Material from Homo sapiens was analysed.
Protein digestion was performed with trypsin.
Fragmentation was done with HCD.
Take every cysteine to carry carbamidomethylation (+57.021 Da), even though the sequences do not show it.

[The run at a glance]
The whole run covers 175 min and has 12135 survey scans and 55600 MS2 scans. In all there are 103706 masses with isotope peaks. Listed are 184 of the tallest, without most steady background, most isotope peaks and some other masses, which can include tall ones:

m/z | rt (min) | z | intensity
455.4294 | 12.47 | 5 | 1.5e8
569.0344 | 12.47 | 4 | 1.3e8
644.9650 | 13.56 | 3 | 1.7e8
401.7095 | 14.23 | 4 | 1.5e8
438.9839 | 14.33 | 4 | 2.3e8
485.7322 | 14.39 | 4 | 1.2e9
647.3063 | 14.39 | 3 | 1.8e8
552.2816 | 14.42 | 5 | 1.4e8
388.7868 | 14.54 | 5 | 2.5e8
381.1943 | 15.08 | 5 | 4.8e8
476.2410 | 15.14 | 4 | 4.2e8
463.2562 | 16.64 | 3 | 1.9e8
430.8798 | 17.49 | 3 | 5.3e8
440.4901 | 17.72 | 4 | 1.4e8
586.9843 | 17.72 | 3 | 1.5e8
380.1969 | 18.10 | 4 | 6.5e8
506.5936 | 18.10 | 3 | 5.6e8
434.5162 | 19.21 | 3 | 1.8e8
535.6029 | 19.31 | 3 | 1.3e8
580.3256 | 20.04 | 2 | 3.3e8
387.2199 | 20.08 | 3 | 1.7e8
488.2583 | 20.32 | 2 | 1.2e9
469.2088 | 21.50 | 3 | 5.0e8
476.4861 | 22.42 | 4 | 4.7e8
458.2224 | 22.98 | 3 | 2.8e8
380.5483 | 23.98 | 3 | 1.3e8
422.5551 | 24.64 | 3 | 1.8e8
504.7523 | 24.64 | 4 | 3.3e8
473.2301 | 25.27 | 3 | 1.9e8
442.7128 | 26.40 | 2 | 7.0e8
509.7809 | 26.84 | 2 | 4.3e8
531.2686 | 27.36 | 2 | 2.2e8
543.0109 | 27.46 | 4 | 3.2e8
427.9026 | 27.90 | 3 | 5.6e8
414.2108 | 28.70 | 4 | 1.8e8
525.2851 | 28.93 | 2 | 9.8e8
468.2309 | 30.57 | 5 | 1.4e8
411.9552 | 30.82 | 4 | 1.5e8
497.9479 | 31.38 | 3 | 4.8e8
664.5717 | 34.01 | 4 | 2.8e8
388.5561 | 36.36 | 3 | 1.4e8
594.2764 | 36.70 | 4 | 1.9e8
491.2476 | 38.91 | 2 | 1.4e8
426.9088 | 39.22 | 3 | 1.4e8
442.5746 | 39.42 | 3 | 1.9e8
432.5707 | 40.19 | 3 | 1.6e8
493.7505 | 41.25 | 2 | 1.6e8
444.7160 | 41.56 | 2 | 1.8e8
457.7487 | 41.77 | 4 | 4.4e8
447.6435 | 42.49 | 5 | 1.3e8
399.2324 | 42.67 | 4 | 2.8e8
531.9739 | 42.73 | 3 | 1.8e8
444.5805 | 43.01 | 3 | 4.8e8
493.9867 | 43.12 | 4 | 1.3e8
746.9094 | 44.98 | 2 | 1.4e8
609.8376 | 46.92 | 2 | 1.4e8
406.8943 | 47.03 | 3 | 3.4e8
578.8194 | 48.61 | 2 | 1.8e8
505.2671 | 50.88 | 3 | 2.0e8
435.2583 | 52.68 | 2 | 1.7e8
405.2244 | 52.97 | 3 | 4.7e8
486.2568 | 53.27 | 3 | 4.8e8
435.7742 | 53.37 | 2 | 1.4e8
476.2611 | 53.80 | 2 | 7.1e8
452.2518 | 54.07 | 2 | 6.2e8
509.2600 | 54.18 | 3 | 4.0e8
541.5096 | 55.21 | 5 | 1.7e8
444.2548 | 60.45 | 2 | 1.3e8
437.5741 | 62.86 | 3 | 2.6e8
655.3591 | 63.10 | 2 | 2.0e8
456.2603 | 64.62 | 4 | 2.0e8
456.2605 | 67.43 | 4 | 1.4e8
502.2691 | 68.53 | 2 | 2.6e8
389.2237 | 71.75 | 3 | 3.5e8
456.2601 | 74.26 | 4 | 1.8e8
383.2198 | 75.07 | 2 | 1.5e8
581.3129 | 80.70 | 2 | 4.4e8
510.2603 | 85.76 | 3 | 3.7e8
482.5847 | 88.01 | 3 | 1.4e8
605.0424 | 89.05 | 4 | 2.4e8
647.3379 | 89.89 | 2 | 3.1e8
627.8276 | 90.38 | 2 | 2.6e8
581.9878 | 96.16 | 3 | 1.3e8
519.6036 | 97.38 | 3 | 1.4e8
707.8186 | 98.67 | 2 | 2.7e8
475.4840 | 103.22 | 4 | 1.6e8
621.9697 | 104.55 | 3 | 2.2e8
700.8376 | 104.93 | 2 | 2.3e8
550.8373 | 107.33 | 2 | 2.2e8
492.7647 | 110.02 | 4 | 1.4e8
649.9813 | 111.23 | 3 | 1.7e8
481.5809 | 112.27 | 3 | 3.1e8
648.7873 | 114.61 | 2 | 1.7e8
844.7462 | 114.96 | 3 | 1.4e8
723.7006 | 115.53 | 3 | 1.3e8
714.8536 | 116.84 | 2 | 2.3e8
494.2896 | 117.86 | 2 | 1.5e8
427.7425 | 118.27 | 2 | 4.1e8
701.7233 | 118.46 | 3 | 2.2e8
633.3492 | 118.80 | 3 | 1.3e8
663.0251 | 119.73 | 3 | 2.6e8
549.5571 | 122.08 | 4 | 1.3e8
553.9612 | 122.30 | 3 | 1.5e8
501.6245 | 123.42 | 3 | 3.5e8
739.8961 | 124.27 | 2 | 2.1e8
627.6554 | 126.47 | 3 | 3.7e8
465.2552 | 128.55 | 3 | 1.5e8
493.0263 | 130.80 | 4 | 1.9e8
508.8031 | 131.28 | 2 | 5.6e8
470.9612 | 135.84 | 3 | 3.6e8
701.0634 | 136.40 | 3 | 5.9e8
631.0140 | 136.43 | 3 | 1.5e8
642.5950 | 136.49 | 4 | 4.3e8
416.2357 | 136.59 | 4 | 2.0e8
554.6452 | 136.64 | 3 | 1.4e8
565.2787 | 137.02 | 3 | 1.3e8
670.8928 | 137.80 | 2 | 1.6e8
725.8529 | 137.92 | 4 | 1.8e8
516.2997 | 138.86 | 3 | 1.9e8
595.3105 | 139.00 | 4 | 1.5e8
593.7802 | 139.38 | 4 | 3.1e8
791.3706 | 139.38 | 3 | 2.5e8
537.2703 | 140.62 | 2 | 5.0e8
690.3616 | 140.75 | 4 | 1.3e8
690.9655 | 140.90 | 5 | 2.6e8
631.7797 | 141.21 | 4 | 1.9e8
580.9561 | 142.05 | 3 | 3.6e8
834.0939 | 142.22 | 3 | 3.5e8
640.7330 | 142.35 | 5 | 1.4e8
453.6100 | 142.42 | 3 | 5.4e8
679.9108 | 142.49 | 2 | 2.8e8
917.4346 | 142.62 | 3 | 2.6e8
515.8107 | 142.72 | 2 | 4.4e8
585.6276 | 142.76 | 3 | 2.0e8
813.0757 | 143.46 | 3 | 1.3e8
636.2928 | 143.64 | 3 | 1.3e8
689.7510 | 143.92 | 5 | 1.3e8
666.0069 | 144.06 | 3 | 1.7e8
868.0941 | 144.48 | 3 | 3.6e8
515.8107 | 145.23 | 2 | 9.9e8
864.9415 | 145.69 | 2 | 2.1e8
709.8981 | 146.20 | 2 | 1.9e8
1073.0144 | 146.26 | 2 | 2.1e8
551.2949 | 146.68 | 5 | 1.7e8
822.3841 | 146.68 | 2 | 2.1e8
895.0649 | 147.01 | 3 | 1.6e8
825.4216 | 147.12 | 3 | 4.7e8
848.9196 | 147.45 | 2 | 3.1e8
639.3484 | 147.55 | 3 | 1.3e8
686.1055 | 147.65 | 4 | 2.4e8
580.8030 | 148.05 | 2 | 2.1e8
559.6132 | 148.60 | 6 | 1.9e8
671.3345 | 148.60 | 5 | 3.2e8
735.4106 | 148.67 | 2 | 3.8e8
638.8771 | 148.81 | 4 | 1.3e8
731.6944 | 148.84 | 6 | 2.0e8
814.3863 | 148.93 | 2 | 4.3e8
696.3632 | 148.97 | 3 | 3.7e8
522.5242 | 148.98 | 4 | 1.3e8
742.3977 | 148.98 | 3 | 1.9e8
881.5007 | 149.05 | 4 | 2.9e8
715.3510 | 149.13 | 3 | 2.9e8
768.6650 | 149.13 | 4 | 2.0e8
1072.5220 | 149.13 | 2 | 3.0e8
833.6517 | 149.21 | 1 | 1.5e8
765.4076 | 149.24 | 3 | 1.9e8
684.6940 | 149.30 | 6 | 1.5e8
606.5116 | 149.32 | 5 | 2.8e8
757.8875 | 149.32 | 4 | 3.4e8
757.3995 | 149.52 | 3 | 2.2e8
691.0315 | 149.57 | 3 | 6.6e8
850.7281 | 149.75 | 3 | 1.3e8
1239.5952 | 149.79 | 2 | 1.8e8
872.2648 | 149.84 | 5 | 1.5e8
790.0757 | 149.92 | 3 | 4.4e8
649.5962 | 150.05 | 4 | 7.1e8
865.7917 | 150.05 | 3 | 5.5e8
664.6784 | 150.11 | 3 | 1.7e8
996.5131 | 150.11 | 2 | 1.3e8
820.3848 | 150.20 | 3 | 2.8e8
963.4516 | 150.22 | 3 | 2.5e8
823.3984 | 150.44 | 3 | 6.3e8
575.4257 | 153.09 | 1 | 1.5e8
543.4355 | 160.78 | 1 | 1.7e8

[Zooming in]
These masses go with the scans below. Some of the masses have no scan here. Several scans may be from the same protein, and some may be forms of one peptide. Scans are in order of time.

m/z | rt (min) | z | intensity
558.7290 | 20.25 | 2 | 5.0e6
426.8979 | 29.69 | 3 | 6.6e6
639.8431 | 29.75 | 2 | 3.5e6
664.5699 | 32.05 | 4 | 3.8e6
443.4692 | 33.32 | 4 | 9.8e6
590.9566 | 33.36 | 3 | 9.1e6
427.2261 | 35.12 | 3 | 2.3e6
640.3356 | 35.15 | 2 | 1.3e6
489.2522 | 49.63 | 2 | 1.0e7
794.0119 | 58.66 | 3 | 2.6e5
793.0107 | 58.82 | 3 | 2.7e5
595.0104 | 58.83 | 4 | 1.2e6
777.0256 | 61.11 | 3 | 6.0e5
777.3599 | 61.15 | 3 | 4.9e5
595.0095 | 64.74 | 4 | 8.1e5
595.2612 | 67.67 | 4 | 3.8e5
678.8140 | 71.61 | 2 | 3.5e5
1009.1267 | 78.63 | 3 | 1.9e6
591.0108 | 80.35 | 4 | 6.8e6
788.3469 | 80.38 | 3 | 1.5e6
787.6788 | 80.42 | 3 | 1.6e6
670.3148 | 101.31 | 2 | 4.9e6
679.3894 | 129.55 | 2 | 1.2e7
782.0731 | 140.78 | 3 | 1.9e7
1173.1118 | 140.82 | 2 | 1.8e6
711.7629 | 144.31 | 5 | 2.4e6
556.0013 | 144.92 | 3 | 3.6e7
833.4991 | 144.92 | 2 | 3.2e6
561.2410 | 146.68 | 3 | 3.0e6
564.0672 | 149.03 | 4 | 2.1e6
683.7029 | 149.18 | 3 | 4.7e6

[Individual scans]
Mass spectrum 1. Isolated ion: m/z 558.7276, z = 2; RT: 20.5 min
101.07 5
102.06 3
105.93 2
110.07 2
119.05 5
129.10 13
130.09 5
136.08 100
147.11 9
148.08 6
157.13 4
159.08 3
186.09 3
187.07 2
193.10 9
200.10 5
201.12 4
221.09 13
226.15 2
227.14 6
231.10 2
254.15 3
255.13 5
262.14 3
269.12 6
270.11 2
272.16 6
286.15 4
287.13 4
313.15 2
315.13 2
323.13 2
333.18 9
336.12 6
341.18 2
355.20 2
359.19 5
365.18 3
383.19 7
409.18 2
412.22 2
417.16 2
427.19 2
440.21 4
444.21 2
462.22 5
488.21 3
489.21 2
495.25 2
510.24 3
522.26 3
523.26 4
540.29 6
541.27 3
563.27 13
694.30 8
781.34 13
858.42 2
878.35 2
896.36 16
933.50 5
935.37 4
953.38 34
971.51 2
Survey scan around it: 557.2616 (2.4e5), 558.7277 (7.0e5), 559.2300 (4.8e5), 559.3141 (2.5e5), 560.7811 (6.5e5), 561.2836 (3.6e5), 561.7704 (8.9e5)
Interpretation: YGDSMTEADK (confident, 99%)
Source protein: Protein piccolo (PCLO, Q9Y6V0)
Identified fragments:
147.11 y1
262.14 y2
333.18 y3
462.22 y4
563.27 y5
694.30 y6
781.34 y7
896.36 y8
953.38 y9
221.09 b2
336.12 b3
129.10 y1-H2O
130.09 y1-NH3
444.21 y4-H2O
878.35 y8-H2O
935.37 y9-H2O
193.10 a2
159.08 internal AD-CO
187.07 internal AD
231.10 internal TE
417.16 internal TEAD
102.06 imm(E)
136.08 imm(Y)

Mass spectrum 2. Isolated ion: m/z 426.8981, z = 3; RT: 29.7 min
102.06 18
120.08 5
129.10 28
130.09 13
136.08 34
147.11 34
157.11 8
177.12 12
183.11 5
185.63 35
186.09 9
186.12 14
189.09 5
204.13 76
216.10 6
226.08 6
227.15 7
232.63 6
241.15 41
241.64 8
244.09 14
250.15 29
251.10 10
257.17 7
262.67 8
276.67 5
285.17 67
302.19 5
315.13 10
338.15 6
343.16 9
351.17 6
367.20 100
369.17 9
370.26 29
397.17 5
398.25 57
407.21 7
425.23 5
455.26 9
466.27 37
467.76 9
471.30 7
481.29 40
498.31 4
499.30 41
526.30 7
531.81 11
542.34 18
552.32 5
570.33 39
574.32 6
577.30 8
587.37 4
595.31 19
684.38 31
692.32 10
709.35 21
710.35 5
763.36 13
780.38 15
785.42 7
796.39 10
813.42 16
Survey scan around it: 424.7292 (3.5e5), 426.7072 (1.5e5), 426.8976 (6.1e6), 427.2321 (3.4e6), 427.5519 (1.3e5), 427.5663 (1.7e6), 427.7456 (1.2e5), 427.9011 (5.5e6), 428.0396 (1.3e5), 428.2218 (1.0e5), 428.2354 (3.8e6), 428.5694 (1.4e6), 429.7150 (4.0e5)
Interpretation: RQITANEVYGK (confident, 99%)
Source protein: Protein piccolo (PCLO, Q9Y6V0)
Identified fragments:
147.11 y1
204.13 y2
367.20 y3
466.27 y4
595.31 y5
709.35 y6
780.38 y7
285.17 b2
398.25 b3
499.30 b4
250.15 b4++
570.33 b5
684.38 b6
813.42 b7
407.21 b7++
129.10 y1-H2O
130.09 y1-NH3
186.12 y2-H2O
577.30 y5-H2O
692.32 y6-NH3
763.36 y7-NH3
481.29 b4-H2O
241.15 b4-H2O++
552.32 b5-H2O
276.67 b5-H2O++
796.39 b7-NH3
257.17 a2
370.26 a3
471.30 a4
542.34 a5
785.42 a7
186.09 internal AN
216.10 internal NE-CO
226.08 internal NE-H2O
244.09 internal NE
315.13 internal ANE
343.16 internal NEV
102.06 imm(E)
136.08 imm(Y)

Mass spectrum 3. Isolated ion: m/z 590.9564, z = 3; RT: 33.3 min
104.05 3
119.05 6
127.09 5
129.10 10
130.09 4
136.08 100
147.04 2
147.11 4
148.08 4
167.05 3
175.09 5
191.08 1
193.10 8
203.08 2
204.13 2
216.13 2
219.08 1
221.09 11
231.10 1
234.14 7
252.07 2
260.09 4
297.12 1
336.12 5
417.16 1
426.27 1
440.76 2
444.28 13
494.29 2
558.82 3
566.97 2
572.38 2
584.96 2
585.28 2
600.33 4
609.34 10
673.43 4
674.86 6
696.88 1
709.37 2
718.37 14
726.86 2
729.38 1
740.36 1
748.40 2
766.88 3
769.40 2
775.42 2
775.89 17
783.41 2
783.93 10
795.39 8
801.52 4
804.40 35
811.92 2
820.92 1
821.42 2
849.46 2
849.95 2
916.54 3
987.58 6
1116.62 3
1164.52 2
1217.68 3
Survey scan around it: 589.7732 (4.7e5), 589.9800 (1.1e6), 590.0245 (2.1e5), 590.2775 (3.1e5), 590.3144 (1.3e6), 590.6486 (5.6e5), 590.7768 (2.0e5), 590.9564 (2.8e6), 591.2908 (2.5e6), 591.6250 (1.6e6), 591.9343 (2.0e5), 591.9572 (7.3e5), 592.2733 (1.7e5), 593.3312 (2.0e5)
Relative to scan 1, the neutral mass is about 654.41 Da heavier. The peaks in common include scan 1's b2, b3 and y1. Moved by the same mass: that scan's y2 to 916.54 (y8 here), y3 to 987.58 (y9 here), y4 to 1116.62 (y10 here), y5 to 1217.68 (y11 here).
Interpretation: YGDSMTEADKTKPLSK (confident, 99%)
Source protein: Protein piccolo (PCLO, Q9Y6V0)
Identified fragments:
147.11 y1
234.14 y2
444.28 y4
572.38 y5
673.43 y6
801.52 y7
916.54 y8
987.58 y9
494.29 y9++
1116.62 y10
558.82 y10++
1217.68 y11
609.34 y11++
674.86 y12++
718.37 y13++
775.89 y14++
804.40 y15++
221.09 b2
336.12 b3
129.10 y1-H2O
130.09 y1-NH3
216.13 y2-H2O
426.27 y4-H2O
600.33 y11-H2O++
709.37 y13-H2O++
766.88 y14-H2O++
795.39 y15-H2O++
193.10 a2
585.28 precursor-NH3+++
191.08 internal SM-CO
219.08 internal SM
231.10 internal TE
260.09 internal GDS
417.16 internal TEAD
104.05 imm(M)
136.08 imm(Y)

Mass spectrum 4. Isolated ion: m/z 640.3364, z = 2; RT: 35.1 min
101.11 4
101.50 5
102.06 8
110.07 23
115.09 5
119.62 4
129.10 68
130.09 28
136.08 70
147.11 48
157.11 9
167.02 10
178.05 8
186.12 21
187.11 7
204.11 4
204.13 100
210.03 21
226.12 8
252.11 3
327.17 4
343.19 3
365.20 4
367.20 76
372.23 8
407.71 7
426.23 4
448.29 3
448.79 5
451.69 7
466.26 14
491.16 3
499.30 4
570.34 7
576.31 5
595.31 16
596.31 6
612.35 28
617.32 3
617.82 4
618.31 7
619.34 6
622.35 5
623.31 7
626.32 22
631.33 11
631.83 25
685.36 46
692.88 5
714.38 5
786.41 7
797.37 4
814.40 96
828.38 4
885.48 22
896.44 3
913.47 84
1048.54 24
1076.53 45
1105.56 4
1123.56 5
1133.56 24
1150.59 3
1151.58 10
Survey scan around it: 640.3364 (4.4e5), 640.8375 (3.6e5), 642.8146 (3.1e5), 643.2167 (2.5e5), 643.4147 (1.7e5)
Compared with scan 2, the neutral mass is about 0.99 Da heavier. The peaks in common include scan 2's b4, b5, y1, y2, y3, y4 and y5. Moved by the same mass, divided by the ion's charge: scan 2's b6 to 685.36, b7 to 814.40, b7++ to 407.71.
Interpretation: RQITAN[+0.9840]EVYGK (confident, 99%)
Source protein: Protein piccolo (PCLO, Q9Y6V0)
Identified fragments:
147.11 y1
204.13 y2
367.20 y3
466.26 y4
595.31 y5
1123.56 y10
499.30 b4
570.34 b5
685.36 b6
343.19 b6++
814.40 b7
407.71 b7++
913.47 b8
1076.53 b9
1133.56 b10
129.10 y1-H2O
130.09 y1-NH3
186.12 y2-H2O
187.11 y2-NH3
1105.56 y10-H2O
797.37 b7-NH3
896.44 b8-NH3
786.41 a7
885.48 a8
1048.54 a9
631.33 precursor-H2O++
631.83 precursor-NH3++
101.11 imm(K)
102.06 imm(E)
136.08 imm(Y)

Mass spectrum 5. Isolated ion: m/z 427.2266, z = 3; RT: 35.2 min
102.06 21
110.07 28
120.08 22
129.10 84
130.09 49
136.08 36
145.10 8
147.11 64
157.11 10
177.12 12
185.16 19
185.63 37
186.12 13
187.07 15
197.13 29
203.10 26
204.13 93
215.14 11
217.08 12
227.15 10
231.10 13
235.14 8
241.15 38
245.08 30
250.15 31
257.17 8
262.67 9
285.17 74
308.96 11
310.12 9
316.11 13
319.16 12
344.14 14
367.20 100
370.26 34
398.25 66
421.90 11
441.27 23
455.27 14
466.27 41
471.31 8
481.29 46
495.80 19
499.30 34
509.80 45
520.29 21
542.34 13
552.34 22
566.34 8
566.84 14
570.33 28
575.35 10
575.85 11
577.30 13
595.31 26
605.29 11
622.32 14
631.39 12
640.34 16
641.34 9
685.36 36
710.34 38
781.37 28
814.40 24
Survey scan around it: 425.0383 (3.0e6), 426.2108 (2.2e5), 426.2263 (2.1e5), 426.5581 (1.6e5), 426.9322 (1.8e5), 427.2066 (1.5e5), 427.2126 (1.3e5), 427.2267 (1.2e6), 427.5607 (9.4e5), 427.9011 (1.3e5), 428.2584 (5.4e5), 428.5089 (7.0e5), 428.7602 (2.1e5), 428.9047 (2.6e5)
The same neutral mass as scan 4, at another charge and at about the same time. Shared peaks include that scan's b5, b6, b7, y1, y2, y3, y4 and y5.
Interpretation: RQITAN[+0.9840]EVYGK (confident, 99%)
Source protein: Protein piccolo (PCLO, Q9Y6V0)
Identified fragments:
147.11 y1
204.13 y2
367.20 y3
466.27 y4
595.31 y5
710.34 y6
781.37 y7
285.17 b2
398.25 b3
499.30 b4
250.15 b4++
570.33 b5
685.36 b6
814.40 b7
129.10 y1-H2O
130.09 y1-NH3
577.30 y5-H2O
481.29 b4-H2O
241.15 b4-H2O++
257.17 a2
370.26 a3
471.31 a4
542.34 a5
187.07 internal AN[+0.9840]
197.13 internal IT-H2O
215.14 internal IT
217.08 internal N[+0.9840]E-CO
245.08 internal N[+0.9840]E
316.11 internal AN[+0.9840]E
344.14 internal N[+0.9840]EV
102.06 imm(E)
136.08 imm(Y)

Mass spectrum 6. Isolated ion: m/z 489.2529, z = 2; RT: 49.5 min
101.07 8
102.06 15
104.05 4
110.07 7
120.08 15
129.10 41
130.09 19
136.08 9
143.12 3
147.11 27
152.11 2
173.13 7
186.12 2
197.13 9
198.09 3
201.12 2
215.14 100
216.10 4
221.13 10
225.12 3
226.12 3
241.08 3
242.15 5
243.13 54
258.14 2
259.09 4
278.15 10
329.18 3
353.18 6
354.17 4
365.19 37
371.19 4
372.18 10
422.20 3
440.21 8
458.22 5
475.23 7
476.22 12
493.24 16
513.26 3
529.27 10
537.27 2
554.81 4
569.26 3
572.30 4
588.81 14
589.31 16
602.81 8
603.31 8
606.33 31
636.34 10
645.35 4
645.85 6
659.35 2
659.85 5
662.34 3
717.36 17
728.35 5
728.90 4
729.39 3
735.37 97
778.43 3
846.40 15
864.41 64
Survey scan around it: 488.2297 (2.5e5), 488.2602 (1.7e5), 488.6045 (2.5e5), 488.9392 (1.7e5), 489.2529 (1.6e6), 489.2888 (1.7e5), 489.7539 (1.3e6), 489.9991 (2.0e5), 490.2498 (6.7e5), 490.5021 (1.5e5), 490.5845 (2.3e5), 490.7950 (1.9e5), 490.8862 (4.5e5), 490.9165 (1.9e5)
Interpretation: LEELQSMK (confident, 99%)
Source protein: Protein piccolo (PCLO, Q9Y6V0)
Identified fragments:
147.11 y1
278.15 y2
365.19 y3
493.24 y4
606.33 y5
735.37 y6
864.41 y7
243.13 b2
372.18 b3
129.10 y1-H2O
130.09 y1-NH3
475.23 y4-H2O
476.22 y4-NH3
717.36 y6-H2O
846.40 y7-H2O
225.12 b2-H2O
354.17 b3-H2O
215.14 a2
198.09 internal QS-H2O
216.10 internal QS
241.08 internal EE-H2O
242.15 internal LQ
259.09 internal EE
329.18 internal LQS
353.18 internal ELQ-H2O
371.19 internal ELQ
101.07 imm(Q)
102.06 imm(E)
104.05 imm(M)

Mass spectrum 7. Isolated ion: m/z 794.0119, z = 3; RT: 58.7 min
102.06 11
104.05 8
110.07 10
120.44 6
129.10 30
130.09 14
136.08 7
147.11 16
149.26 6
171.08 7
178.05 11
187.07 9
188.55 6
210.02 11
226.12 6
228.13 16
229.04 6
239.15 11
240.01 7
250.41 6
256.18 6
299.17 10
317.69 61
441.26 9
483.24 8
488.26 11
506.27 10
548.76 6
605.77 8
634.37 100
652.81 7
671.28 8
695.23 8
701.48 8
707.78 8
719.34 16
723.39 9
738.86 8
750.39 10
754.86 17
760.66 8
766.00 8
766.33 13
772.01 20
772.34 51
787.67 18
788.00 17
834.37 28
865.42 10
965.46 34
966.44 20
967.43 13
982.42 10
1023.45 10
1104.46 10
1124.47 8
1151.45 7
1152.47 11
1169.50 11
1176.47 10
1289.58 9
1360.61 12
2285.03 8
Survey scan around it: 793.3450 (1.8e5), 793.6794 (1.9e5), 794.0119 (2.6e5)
Interpretation: VRGQYDDM[+15.9949]GENMTDDPRSFK as its M+3 isotope (probable, 85%); alternatively none of these (unlikely, 15%)
Source protein: Protein piccolo (PCLO, Q9Y6V0)
Identified fragments:
147.11 y1
634.37 y5
317.69 y5++
965.46 y8
483.24 y8++
548.76 y9++
605.77 y10++
256.18 b2
441.26 b4
719.34 b6
834.37 b7
129.10 y1-H2O
130.09 y1-NH3
239.15 b2-NH3
187.07 internal GE
488.26 internal PRSF
102.06 imm(E)
104.05 imm(M)
136.08 imm(Y)

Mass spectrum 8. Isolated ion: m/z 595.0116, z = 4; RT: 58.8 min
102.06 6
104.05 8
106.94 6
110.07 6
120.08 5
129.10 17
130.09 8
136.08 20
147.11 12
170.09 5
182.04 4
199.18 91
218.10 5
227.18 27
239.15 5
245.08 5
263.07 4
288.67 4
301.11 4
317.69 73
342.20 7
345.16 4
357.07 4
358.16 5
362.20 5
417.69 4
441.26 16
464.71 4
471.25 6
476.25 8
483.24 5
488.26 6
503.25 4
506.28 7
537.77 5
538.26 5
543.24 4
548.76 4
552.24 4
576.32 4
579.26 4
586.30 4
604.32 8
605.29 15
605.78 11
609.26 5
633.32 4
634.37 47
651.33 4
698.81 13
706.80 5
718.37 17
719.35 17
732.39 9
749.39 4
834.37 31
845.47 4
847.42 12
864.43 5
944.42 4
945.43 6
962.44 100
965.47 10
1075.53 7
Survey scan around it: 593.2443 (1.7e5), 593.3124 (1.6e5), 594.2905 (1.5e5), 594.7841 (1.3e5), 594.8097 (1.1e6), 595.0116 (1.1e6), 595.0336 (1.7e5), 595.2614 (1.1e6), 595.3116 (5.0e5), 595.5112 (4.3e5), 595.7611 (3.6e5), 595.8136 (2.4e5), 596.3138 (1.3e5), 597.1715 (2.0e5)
Interpretation: VRGQYDDM[+15.9949]GENMTDDPRSFK (confident, 99%)
Source protein: Protein piccolo (PCLO, Q9Y6V0)
Identified fragments:
147.11 y1
634.37 y5
317.69 y5++
864.43 y7
965.47 y8
483.24 y8++
548.76 y9++
605.78 y10++
698.81 y12++
441.26 b4
604.32 b5
719.35 b6
834.37 b7
417.69 b7++
129.10 y1-H2O
130.09 y1-NH3
239.15 b2-NH3
586.30 b5-H2O
576.32 a5
263.07 internal DM[+15.9949]
301.11 internal GEN
488.26 internal PRSF
102.06 imm(E)
104.05 imm(M)
120.08 imm(F)
136.08 imm(Y)
Likely also present: LACIVETAQGK (2+, m/z 595.31): b3 345.16, y6 633.32, y7 732.39, y8 845.47

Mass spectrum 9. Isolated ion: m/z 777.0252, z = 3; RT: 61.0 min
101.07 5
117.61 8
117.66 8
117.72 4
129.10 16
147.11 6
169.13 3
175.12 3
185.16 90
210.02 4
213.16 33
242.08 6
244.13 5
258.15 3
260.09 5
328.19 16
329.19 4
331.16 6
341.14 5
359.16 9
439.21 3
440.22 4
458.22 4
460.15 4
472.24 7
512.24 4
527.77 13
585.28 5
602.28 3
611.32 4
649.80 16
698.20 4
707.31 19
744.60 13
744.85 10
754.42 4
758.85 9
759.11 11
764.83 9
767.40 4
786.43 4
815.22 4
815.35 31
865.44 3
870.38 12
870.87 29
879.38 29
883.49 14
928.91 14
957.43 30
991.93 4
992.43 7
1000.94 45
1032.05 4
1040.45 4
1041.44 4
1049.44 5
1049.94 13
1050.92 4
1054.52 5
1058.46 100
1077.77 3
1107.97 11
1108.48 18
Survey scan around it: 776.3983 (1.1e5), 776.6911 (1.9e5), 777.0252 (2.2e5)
Interpretation: IVDSGVQTDDEDATDRSYVSR as its M+1 isotope (confident, 99%)
Source protein: Protein piccolo (PCLO, Q9Y6V0)
Identified fragments:
175.12 y1
611.32 y5
767.40 y6
1054.52 y9
527.77 y9++
585.28 y10++
649.80 y11++
707.31 y12++
764.83 y13++
815.35 y14++
879.38 y15++
928.91 y16++
957.43 y17++
1000.94 y18++
1058.46 y19++
1107.97 y20++
213.16 b2
328.19 b3
472.24 b5
870.38 y15-H2O++
870.87 y15-NH3++
991.93 y18-H2O++
992.43 y18-NH3++
1049.44 y19-H2O++
1049.94 y19-NH3++
185.16 a2
242.08 internal DSG-H2O
244.13 internal SGV
260.09 internal DSG
359.16 internal VDSG
101.07 imm(Q)
1108.48 y20++ isotope

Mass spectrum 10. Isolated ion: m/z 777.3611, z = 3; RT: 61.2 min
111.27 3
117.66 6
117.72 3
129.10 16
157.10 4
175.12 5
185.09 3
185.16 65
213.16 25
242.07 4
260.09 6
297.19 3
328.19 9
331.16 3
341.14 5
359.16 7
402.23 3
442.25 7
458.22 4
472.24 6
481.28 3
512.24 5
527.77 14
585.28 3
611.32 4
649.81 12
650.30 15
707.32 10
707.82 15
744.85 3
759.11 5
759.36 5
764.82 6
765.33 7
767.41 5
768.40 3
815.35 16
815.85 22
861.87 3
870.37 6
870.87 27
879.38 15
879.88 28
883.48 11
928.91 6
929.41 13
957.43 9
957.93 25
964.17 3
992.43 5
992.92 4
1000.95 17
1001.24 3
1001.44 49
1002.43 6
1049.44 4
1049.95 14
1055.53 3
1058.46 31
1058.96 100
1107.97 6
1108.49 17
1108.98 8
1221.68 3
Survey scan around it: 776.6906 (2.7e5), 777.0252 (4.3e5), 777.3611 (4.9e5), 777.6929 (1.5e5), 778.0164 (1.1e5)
Interpretation: IVDSGVQTDDEDATDRSYVSR as its M+2 isotope (confident, 99%)
Source protein: Protein piccolo (PCLO, Q9Y6V0)
Identified fragments:
175.12 y1
611.32 y5
767.41 y6
527.77 y9++
585.28 y10++
649.81 y11++
707.32 y12++
764.82 y13++
815.35 y14++
879.38 y15++
928.91 y16++
957.43 y17++
1000.95 y18++
1058.46 y19++
1107.97 y20++
213.16 b2
328.19 b3
472.24 b5
870.37 y15-H2O++
870.87 y15-NH3++
992.43 y18-NH3++
1049.44 y19-H2O++
1049.95 y19-NH3++
185.16 a2
129.10 internal GV-CO
157.10 internal GV
242.07 internal DSG-H2O
260.09 internal DSG
359.16 internal VDSG
650.30 y11++ isotope
707.82 y12++ isotope
765.33 y13++ isotope
815.85 y14++ isotope
879.88 y15++ isotope
929.41 y16++ isotope
957.93 y17++ isotope
1001.44 y18++ isotope
1058.96 y19++ isotope

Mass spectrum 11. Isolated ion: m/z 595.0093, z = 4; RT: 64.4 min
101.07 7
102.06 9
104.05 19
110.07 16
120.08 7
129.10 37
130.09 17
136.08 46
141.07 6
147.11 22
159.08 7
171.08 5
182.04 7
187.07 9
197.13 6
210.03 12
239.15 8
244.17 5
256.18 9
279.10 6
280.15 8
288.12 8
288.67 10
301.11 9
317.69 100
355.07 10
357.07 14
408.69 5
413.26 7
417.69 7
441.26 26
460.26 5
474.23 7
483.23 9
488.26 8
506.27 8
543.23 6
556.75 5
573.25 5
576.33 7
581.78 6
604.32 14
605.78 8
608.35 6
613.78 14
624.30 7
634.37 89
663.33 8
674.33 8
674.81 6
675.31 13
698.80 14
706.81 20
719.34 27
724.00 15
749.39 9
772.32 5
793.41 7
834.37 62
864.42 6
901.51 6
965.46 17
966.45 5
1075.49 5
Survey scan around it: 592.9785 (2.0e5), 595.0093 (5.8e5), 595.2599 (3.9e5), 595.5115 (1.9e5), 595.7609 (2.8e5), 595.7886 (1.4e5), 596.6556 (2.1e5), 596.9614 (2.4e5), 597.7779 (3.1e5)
Same precursor as scan 8, but 6 min later. A modification may sit on another residue here, which would move the fragments between the two sites. The peaks in common include that scan's b7, b7++, y1, y5, y5++, y7, y8 and y8++.
Interpretation: VRGQYDDMGENM[+15.9949]TDDPRSFK (probable, 95%); alternatively VRGQYDDM[+15.9949]GENMTDDPRSFK (unlikely, 5%)
The site of the modification is ambiguous.
Source protein: Protein piccolo (PCLO, Q9Y6V0)
Identified fragments for the leading candidate:
147.11 y1
634.37 y5
317.69 y5++
749.39 y6
864.42 y7
965.46 y8
483.23 y8++
556.75 y9++
613.78 y10++
706.81 y12++
772.32 y13++
256.18 b2
441.26 b4
604.32 b5
719.34 b6
834.37 b7
417.69 b7++
129.10 y1-H2O
130.09 y1-NH3
474.23 y8-H2O++
581.78 y10-CH4SO++
674.81 y12-CH4SO++
239.15 b2-NH3
120.08 b2-NH3++
408.69 b7-H2O++
413.26 a4
576.33 a5
159.08 internal GE-CO
187.07 internal GE
279.10 internal YD
301.11 internal GEN
488.26 internal PRSF
101.07 imm(Q)
102.06 imm(E)
104.05 imm(M)
136.08 imm(Y)

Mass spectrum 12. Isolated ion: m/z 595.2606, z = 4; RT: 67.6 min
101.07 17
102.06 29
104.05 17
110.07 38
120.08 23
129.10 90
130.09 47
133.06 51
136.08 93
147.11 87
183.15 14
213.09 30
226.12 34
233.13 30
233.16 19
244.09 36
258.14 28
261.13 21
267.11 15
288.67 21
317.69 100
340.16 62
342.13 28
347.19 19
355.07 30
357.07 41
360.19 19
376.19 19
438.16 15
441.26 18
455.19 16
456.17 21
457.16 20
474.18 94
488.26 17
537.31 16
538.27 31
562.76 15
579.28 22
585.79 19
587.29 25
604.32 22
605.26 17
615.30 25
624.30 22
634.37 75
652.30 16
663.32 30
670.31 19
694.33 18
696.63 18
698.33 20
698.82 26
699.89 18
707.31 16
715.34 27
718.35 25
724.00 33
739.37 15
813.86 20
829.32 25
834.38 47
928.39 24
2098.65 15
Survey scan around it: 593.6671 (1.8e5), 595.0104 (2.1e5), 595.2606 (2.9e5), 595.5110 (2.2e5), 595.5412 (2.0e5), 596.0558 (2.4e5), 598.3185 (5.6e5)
Interpretation: VRGQYDDM[+15.9949]GENMTDDPRSFK as its M+1 isotope (likely, 80%); alternatively VRGQYDDMGENM[+15.9949]TDDPRSFK as its M+1 isotope (unlikely, 10%)
The site of the modification is ambiguous.
Source protein: Protein piccolo (PCLO, Q9Y6V0)
Identified fragments for the leading candidate:
147.11 y1
537.31 y4
634.37 y5
317.69 y5++
670.31 y11++
698.82 y12++
441.26 b4
604.32 b5
834.38 b7
129.10 y1-H2O
130.09 y1-NH3
120.08 b2-NH3++
587.29 b5-NH3
488.26 internal PRSF
101.07 imm(Q)
102.06 imm(E)
104.05 imm(M)
136.08 imm(Y)

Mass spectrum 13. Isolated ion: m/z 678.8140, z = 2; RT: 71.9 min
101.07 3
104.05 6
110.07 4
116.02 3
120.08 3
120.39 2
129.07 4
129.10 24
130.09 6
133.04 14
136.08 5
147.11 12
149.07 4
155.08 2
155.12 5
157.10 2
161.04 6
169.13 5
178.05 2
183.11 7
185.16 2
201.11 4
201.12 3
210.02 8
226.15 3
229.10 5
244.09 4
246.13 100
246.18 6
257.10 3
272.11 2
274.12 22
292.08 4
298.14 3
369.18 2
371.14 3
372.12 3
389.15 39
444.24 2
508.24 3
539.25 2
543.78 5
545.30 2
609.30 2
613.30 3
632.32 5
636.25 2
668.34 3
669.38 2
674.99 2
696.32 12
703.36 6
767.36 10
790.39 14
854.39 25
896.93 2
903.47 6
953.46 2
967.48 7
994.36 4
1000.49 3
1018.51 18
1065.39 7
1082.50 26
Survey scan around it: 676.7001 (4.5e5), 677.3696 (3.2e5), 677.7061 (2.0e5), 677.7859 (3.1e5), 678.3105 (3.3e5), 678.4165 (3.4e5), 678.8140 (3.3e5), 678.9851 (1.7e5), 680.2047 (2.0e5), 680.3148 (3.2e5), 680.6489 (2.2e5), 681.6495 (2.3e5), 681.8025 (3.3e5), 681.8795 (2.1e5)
Interpretation: CIDLSASTM[+15.9949]DVK as its M+1 isotope (confident, 99%)
Source protein: Protein piccolo (PCLO, Q9Y6V0)
Identified fragments:
147.11 y1
246.18 y2
508.24 y4
609.30 y5
696.32 y6
767.36 y7
854.39 y8
967.48 y9
1082.50 y10
274.12 b2
389.15 b3
129.10 y1-H2O
130.09 y1-NH3
444.24 y4-CH4SO
632.32 y6-CH4SO
703.36 y7-CH4SO
790.39 y8-CH4SO
1018.51 y10-CH4SO
371.14 b3-H2O
133.04 a1
246.13 a2
183.11 internal LS-H2O
201.12 internal LS
104.05 imm(M)

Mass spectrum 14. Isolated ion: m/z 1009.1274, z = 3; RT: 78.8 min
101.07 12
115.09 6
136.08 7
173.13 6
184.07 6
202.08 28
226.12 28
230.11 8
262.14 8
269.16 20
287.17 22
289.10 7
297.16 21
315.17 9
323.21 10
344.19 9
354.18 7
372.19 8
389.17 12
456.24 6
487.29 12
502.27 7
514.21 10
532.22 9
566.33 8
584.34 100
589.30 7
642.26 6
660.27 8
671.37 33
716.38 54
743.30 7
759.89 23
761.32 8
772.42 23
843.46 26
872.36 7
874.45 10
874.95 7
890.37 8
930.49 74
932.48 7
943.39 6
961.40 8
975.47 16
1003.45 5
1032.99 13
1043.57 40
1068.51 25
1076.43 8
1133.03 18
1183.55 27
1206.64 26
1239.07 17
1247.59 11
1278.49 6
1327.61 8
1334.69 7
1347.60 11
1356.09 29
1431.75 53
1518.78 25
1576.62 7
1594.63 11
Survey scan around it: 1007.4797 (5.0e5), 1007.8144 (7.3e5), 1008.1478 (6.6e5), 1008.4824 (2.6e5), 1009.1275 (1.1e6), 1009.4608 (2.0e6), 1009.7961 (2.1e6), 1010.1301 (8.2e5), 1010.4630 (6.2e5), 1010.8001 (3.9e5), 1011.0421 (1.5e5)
Interpretation: GGSLGCQTEADSDTQSPQYLSATSPPKDK (confident, 99%)
Source protein: Protein piccolo (PCLO, Q9Y6V0)
Identified fragments:
262.14 y2
487.29 y4
584.34 y5
671.37 y6
772.42 y7
843.46 y8
930.49 y9
1043.57 y10
1206.64 y11
1334.69 y12
1431.75 y13
716.38 y13++
1518.78 y14
759.89 y14++
975.47 y18++
1032.99 y19++
1068.51 y20++
1133.03 y21++
1183.55 y22++
1247.59 y23++
1327.61 y24++
202.08 b3
315.17 b4
372.19 b5
532.22 b6
660.27 b7
890.37 b9
961.40 b10
1076.43 b11
1278.49 b13
1594.63 b16
566.33 y5-H2O
1239.07 y23-NH3++
1347.60 y25-NH3++
184.07 b3-H2O
297.16 b4-H2O
354.18 b5-H2O
514.21 b6-H2O
642.26 b7-H2O
872.36 b9-H2O
943.39 b10-H2O
1576.62 b16-H2O
287.17 a4
344.19 a5
1003.45 precursor-NH3+++
226.12 internal PQ
230.11 internal QT
289.10 internal CQ
323.21 internal PPK
502.27 internal PQYL
589.30 internal PQYLS
101.07 imm(Q)
136.08 imm(Y)

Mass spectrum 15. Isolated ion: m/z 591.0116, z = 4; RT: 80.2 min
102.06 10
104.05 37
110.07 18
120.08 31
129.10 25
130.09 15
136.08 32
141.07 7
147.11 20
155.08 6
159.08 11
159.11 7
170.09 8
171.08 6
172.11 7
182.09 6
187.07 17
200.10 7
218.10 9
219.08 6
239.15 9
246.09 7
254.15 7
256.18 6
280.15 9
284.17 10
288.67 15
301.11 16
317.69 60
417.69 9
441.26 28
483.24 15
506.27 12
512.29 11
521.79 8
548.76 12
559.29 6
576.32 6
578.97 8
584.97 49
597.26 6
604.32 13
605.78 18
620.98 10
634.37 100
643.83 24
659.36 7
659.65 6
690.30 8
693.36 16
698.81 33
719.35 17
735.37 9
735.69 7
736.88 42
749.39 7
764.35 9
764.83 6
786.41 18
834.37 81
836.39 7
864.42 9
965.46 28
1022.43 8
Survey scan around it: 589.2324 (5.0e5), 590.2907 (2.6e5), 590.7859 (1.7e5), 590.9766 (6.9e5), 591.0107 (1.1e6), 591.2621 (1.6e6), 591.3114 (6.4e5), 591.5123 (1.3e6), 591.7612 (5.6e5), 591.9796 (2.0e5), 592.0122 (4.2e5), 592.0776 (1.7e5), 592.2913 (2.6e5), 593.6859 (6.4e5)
Against scan 11, this peptide measures about 15.99 Da lighter. The peaks in common include scan 11's b7++, y1, y5, y5++, y6, y7, y8 and y8++. Shifted by that mass, divided by the ion's charge: that scan's y9++ to 548.76, y10++ to 605.78, y12++ to 698.81.
Interpretation: VRGQYDDMGENMTDDPRSFK (confident, 99%)
Source protein: Protein piccolo (PCLO, Q9Y6V0)
Identified fragments:
147.11 y1
634.37 y5
317.69 y5++
749.39 y6
864.42 y7
965.46 y8
483.24 y8++
548.76 y9++
605.78 y10++
698.81 y12++
256.18 b2
441.26 b4
604.32 b5
719.35 b6
834.37 b7
417.69 b7++
1022.43 b9
129.10 y1-H2O
130.09 y1-NH3
597.26 y10-NH3++
690.30 y12-NH3++
239.15 b2-NH3
120.08 b2-NH3++
576.32 a5
159.08 internal GE-CO
187.07 internal GE
218.10 internal NM-CO
246.09 internal NM
301.11 internal GEN
102.06 imm(E)
104.05 imm(M)
136.08 imm(Y)

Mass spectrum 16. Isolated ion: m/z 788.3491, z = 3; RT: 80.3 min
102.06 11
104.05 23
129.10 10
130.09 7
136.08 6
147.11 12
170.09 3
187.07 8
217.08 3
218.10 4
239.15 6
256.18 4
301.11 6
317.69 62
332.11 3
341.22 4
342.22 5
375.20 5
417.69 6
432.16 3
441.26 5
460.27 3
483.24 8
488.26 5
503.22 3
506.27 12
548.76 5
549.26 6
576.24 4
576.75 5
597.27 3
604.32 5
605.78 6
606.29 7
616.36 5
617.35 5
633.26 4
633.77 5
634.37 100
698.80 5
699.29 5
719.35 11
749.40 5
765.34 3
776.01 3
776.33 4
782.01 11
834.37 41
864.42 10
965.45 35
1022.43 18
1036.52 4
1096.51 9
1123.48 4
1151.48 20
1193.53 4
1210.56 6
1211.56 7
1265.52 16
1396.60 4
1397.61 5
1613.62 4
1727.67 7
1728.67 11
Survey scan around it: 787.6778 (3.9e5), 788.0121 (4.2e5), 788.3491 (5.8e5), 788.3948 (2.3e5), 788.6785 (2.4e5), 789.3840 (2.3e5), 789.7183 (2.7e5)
Interpretation: VRGQYDDMGENMTDDPRSFK as its M+2 isotope (confident, 99%)
Source protein: Protein piccolo (PCLO, Q9Y6V0)
Identified fragments:
147.11 y1
634.37 y5
317.69 y5++
749.40 y6
375.20 y6++
864.42 y7
483.24 y8++
1096.51 y9
548.76 y9++
1210.56 y10
605.78 y10++
1396.60 y12
256.18 b2
441.26 b4
604.32 b5
719.35 b6
834.37 b7
417.69 b7++
1022.43 b9
1151.48 b10
576.24 b10++
1265.52 b11
633.26 b11++
1727.67 b15
129.10 y1-H2O
130.09 y1-NH3
616.36 y5-H2O
1193.53 y10-NH3
239.15 b2-NH3
1123.48 a10
782.01 precursor-NH3+++
187.07 internal GE
217.08 internal TD
301.11 internal GEN
332.11 internal TDD
488.26 internal PRSF
102.06 imm(E)
104.05 imm(M)
136.08 imm(Y)
549.26 y9++ isotope
576.75 b10++ isotope
606.29 y10++ isotope
633.77 b11++ isotope
1211.56 y10 isotope
1397.61 y12 isotope
1728.67 b15 isotope

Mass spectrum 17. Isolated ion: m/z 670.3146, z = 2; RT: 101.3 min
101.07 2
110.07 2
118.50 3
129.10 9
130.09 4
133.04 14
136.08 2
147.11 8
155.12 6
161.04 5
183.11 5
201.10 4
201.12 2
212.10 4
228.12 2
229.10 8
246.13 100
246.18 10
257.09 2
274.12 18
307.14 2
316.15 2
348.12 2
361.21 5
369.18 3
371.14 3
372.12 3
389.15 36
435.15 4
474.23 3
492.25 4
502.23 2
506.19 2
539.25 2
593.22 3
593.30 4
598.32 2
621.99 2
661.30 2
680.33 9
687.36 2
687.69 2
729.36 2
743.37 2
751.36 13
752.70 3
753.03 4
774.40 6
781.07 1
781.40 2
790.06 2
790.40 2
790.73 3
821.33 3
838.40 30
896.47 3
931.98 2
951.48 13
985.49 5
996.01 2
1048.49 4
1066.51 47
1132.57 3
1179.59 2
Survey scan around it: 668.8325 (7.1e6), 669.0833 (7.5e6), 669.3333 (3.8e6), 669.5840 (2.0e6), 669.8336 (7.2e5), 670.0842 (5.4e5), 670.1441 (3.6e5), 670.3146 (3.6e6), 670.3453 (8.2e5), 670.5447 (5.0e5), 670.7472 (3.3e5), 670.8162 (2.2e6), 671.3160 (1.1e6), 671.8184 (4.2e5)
Interpretation: CIDLSASTMDVK (confident, 99%)
Source protein: Protein piccolo (PCLO, Q9Y6V0)
Identified fragments:
147.11 y1
246.18 y2
361.21 y3
492.25 y4
593.30 y5
680.33 y6
751.36 y7
838.40 y8
951.48 y9
1066.51 y10
1179.59 y11
274.12 b2
389.15 b3
502.23 b4
129.10 y1-H2O
130.09 y1-NH3
474.23 y4-H2O
1048.49 y10-H2O
371.14 b3-H2O
133.04 a1
246.13 a2
661.30 precursor-H2O++
183.11 internal LS-H2O
201.12 internal LS
316.15 internal DLS
348.12 internal TMD
435.15 internal STMD

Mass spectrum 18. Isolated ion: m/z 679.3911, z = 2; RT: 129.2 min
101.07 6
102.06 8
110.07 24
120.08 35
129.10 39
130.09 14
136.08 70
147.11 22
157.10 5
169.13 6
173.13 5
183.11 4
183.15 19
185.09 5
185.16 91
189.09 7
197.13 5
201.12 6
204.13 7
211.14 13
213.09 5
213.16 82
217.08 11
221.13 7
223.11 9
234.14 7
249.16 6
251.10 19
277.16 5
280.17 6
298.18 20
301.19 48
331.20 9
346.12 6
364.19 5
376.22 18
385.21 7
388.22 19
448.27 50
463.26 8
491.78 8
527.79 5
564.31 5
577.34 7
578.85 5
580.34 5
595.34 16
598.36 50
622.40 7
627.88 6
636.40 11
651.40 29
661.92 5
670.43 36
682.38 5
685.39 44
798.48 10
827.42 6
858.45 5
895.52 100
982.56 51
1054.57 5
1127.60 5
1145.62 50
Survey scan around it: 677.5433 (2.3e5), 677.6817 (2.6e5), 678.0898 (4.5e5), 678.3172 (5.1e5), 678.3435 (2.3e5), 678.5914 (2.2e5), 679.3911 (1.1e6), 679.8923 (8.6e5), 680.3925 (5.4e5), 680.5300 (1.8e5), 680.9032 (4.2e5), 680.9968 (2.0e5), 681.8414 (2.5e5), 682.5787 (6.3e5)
Interpretation: VLYSPISPLSPGK (confident, 99%)
Source protein: Protein piccolo (PCLO, Q9Y6V0)
Identified fragments:
147.11 y1
204.13 y2
301.19 y3
388.22 y4
598.36 y6
685.39 y7
798.48 y8
895.52 y9
448.27 y9++
982.56 y10
491.78 y10++
1145.62 y11
213.16 b2
376.22 b3
463.26 b4
129.10 y1-H2O
130.09 y1-NH3
1127.60 y11-H2O
564.31 y11-H2O++
185.16 a2
157.10 internal SP-CO
173.13 internal IS-CO
183.11 internal IS-H2O
183.15 internal PI-CO
185.09 internal SP
201.12 internal IS
211.14 internal PI
223.11 internal YS-CO
249.16 internal LY-CO
251.10 internal YS
277.16 internal LY
280.17 internal SPI-H2O
298.18 internal SPI
364.19 internal LYS
385.21 internal SPIS
595.34 internal PISPLS
136.08 imm(Y)

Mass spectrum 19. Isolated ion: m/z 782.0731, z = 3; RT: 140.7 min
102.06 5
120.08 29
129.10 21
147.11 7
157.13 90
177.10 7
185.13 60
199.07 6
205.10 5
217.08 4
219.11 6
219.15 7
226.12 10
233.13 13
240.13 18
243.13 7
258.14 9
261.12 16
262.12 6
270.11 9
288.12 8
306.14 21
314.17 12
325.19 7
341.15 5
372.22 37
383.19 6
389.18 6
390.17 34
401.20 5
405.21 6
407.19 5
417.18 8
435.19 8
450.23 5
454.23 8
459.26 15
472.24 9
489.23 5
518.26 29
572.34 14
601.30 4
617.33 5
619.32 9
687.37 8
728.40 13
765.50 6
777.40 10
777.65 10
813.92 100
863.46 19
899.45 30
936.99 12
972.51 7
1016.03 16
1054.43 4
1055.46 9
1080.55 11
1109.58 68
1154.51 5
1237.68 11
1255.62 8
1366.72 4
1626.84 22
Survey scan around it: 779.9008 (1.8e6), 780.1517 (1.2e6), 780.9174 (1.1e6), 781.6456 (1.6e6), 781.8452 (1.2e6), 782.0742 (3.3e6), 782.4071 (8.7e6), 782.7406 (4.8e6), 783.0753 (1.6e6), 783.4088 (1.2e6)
Interpretation: ALESAFVPYEKPLPDDISPQK (confident, 99%)
Source protein: Protein piccolo (PCLO, Q9Y6V0)
Identified fragments:
147.11 y1
372.22 y3
459.26 y4
572.34 y5
687.37 y6
899.45 y8
450.23 y8++
1109.58 y10
1237.68 y11
1366.72 y12
1626.84 y14
813.92 y14++
863.46 y15++
936.99 y16++
972.51 y17++
1016.03 y18++
1080.55 y19++
185.13 b2
314.17 b3
401.20 b4
472.24 b5
129.10 y1-H2O
258.14 y2-NH3
383.19 b4-H2O
454.23 b5-H2O
601.30 b6-H2O
157.13 a2
199.07 internal ES-H2O
217.08 internal ES
219.11 internal AF
226.12 internal PQ
233.13 internal PY-CO
243.13 internal LE
261.12 internal PY
270.11 internal ESA-H2O
288.12 internal ESA
306.14 internal SAF
390.17 internal PYE
405.21 internal SAFV
435.19 internal ESAF
489.23 internal VPYE
518.26 internal PYEK
728.40 internal PYEKPL
102.06 imm(E)
120.08 imm(F)

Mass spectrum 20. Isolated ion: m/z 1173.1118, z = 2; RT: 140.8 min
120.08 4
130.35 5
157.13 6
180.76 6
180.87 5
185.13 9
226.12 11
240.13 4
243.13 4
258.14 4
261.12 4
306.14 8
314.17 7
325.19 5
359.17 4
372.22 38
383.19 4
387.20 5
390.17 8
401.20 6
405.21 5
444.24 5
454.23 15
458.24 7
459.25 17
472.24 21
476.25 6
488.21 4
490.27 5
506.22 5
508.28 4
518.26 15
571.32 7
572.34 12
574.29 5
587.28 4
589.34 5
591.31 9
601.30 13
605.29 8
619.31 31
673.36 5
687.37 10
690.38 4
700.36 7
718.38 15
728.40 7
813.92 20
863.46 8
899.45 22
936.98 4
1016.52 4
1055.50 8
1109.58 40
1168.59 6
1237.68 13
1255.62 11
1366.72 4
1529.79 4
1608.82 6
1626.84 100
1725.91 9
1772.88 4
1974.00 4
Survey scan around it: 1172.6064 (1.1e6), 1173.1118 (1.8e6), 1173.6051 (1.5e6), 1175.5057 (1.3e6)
Interpretation: ALESAFVPYEKPLPDDISPQK as its M+1 isotope (confident, 99%)
Source protein: Protein piccolo (PCLO, Q9Y6V0)
Identified fragments:
372.22 y3
459.25 y4
572.34 y5
687.37 y6
899.45 y8
1109.58 y10
1237.68 y11
1366.72 y12
1529.79 y13
1626.84 y14
813.92 y14++
1725.91 y15
863.46 y15++
936.98 y16++
185.13 b2
314.17 b3
401.20 b4
472.24 b5
619.31 b6
718.38 b7
1772.88 b16
258.14 y2-NH3
1608.82 y14-H2O
383.19 b4-H2O
454.23 b5-H2O
601.30 b6-H2O
700.36 b7-H2O
157.13 a2
444.24 a5
591.31 a6
690.38 a7
226.12 internal PQ
243.13 internal LE
261.12 internal PY
306.14 internal SAF
390.17 internal PYE
405.21 internal SAFV
518.26 internal PYEK
728.40 internal PYEKPL
120.08 imm(F)

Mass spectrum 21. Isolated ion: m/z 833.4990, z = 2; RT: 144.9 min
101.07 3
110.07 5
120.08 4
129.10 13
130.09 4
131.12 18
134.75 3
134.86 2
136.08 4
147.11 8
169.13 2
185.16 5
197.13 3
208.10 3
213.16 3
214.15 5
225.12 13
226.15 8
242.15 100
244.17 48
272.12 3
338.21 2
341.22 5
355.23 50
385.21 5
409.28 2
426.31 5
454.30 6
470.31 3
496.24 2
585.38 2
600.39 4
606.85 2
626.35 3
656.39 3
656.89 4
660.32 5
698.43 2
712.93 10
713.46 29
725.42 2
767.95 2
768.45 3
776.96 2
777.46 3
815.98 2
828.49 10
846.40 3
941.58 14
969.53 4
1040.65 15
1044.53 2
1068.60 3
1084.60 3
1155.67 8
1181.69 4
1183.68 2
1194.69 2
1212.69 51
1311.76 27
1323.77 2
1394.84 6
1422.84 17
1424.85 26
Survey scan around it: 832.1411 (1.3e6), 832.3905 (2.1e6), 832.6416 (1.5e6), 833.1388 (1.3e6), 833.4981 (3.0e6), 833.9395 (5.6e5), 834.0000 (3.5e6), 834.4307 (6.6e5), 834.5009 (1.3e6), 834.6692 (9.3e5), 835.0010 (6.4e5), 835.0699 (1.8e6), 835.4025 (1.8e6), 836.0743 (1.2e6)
Interpretation: LQLVGDVIDLRTVPK (confident, 99%)
Source protein: Protein piccolo (PCLO, Q9Y6V0)
Identified fragments:
147.11 y1
244.17 y2
600.39 y5
713.46 y6
828.49 y7
941.58 y8
1040.65 y9
1155.67 y10
1212.69 y11
606.85 y11++
1311.76 y12
656.39 y12++
1424.85 y13
712.93 y13++
776.96 y14++
242.15 b2
355.23 b3
454.30 b4
626.35 b6
725.42 b7
1323.77 b12
1422.84 b13
129.10 y1-H2O
130.09 y1-NH3
226.15 y2-H2O
1194.69 y11-H2O
767.95 y14-H2O++
768.45 y14-NH3++
225.12 b2-NH3
338.21 b3-NH3
214.15 a2
426.31 a4
1394.84 a13
169.13 internal VP-CO
185.16 internal LV-CO
197.13 internal VP
213.16 internal LV
272.12 internal VGD
341.22 internal QLV
385.21 internal LVGD
470.31 internal LRTV
101.07 imm(Q)
656.89 y12++ isotope
777.46 y14++ isotope

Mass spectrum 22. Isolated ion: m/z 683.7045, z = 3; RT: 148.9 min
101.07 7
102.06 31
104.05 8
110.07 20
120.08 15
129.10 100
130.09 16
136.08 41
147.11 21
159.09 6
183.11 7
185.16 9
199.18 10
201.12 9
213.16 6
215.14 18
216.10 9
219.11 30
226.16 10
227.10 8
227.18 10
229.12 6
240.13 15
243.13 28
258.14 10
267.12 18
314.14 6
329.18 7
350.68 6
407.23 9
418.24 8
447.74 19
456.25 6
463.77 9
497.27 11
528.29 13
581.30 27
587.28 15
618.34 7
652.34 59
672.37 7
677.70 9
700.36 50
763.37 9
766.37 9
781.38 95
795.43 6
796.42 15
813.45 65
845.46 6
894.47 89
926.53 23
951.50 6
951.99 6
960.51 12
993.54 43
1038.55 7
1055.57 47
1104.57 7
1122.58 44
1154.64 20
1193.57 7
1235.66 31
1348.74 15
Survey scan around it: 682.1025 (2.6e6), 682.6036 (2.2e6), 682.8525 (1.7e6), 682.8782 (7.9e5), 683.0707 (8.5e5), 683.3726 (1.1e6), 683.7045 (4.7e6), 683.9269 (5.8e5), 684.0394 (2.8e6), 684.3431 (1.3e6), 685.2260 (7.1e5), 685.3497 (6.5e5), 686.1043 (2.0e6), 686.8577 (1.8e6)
Interpretation: KETGNGIILEVLEAYRDK as its M+1 isotope (confident, 99%)
Source protein: Protein piccolo (PCLO, Q9Y6V0)
Identified fragments:
147.11 y1
418.24 y3
581.30 y4
652.34 y5
781.38 y6
894.47 y7
447.74 y7++
993.54 y8
497.27 y8++
1122.58 y9
1235.66 y10
618.34 y10++
1348.74 y11
845.46 y15++
960.51 y17++
258.14 b2
587.28 b6
700.36 b7
350.68 b7++
813.45 b8
407.23 b8++
926.53 b9
463.77 b9++
1055.57 b10
528.29 b10++
1154.64 b11
951.50 b17++
129.10 y1-H2O
130.09 y1-NH3
763.37 y6-H2O
1104.57 y9-H2O
951.99 y17-NH3++
240.13 b2-H2O
795.43 b8-H2O
796.42 b8-NH3
1038.55 b10-NH3
672.37 a7
677.70 precursor-NH3+++
185.16 internal VL-CO
199.18 internal II-CO
201.12 internal EV-CO
213.16 internal VL
215.14 internal LE-CO
227.18 internal II
229.12 internal EV
243.13 internal LE
102.06 imm(E)
136.08 imm(Y)

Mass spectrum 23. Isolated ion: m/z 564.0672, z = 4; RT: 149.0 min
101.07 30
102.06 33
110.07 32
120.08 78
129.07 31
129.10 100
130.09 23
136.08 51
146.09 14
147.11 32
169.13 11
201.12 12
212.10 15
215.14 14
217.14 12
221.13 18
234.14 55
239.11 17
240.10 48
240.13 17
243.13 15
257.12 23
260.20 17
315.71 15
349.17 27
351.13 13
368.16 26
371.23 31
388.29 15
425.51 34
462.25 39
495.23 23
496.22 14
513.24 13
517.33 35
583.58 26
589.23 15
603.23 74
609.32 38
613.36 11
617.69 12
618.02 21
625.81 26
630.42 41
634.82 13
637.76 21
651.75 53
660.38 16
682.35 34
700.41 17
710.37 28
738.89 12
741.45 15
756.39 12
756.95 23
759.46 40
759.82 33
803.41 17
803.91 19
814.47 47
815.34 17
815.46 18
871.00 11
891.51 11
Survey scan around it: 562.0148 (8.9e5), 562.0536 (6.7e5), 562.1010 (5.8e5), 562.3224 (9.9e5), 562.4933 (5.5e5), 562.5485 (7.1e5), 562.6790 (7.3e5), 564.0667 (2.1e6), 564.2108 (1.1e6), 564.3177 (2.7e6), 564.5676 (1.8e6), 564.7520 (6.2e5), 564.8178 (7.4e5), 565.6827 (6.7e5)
Interpretation: QQQQLDLERELLELEKIK (confident, 99%)
Source protein: Protein piccolo (PCLO, Q9Y6V0)
Identified fragments:
147.11 y1
260.20 y2
388.29 y3
517.33 y4
630.42 y5
315.71 y5++
759.46 y6
700.41 y11++
756.95 y12++
814.47 y13++
871.00 y14++
257.12 b2
513.24 b4
634.82 b10++
129.10 y1-H2O
130.09 y1-NH3
741.45 y6-H2O
371.23 y6-H2O++
239.11 b2-H2O
240.10 b2-NH3
368.16 b3-NH3
495.23 b4-H2O
496.22 b4-NH3
625.81 b10-H2O++
682.35 b11-H2O++
738.89 b12-H2O++
803.41 b13-H2O++
101.07 a1
102.06 imm(E)
803.91 b13-H2O++ isotope

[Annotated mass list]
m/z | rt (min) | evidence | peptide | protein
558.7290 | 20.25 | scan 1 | YGDSMTEADK | PCLO
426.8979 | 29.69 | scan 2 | RQITANEVYGK | PCLO
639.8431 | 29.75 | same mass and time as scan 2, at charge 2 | RQITANEVYGK | PCLO
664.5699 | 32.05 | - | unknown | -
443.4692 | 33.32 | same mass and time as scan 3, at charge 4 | YGDSMTEADKTKPLSK | PCLO
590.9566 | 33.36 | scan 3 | YGDSMTEADKTKPLSK | PCLO
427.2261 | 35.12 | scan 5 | RQITAN[+0.9840]EVYGK | PCLO
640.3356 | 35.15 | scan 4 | RQITAN[+0.9840]EVYGK | PCLO
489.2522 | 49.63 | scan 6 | LEELQSMK | PCLO
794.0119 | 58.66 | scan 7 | VRGQYDDM[+15.9949]GENMTDDPRSFK as its M+3 isotope | PCLO
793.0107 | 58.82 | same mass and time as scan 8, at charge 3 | VRGQYDDM[+15.9949]GENMTDDPRSFK | PCLO
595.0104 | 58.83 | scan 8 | VRGQYDDM[+15.9949]GENMTDDPRSFK | PCLO
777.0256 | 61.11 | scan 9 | IVDSGVQTDDEDATDRSYVSR as its M+1 isotope | PCLO
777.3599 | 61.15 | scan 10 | IVDSGVQTDDEDATDRSYVSR as its M+2 isotope | PCLO
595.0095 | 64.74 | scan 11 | VRGQYDDMGENM[+15.9949]TDDPRSFK (site uncertain) | PCLO
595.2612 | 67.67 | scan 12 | VRGQYDDM[+15.9949]GENMTDDPRSFK as its M+1 isotope (site uncertain) | PCLO
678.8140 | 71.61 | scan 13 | CIDLSASTM[+15.9949]DVK as its M+1 isotope | PCLO
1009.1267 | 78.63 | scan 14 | GGSLGCQTEADSDTQSPQYLSATSPPKDK | PCLO
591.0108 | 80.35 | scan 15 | VRGQYDDMGENMTDDPRSFK | PCLO
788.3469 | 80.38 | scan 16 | VRGQYDDMGENMTDDPRSFK as its M+2 isotope | PCLO
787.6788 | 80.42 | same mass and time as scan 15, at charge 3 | VRGQYDDMGENMTDDPRSFK | PCLO
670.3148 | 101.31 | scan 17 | CIDLSASTMDVK | PCLO
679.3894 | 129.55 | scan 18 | VLYSPISPLSPGK | PCLO
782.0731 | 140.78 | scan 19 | ALESAFVPYEKPLPDDISPQK | PCLO
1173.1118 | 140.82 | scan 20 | ALESAFVPYEKPLPDDISPQK as its M+1 isotope | PCLO
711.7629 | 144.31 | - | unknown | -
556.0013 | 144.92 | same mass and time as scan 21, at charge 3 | LQLVGDVIDLRTVPK | PCLO
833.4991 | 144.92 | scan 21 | LQLVGDVIDLRTVPK | PCLO
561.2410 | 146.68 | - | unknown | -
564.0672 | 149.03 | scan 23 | QQQQLDLERELLELEKIK | PCLO
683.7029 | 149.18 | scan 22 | KETGNGIILEVLEAYRDK as its M+1 isotope | PCLO

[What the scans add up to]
- Scans 1, 2, 3, 4, 5, 6, 7, 8, 9, 10, 11, 12, 13, 14, 15, 16, 17, 18, 19, 20, 21, 22 and 23: 13 peptides of Protein piccolo (PCLO, Q9Y6V0). These scans cover residues 2306-2323, 2721-2735, 2744-2766, 3210-3227, 3257-3264, 3419-3438, 3440-3460, 3497-3512, 3562-3590 and 3622-3655 of its 5142 residues.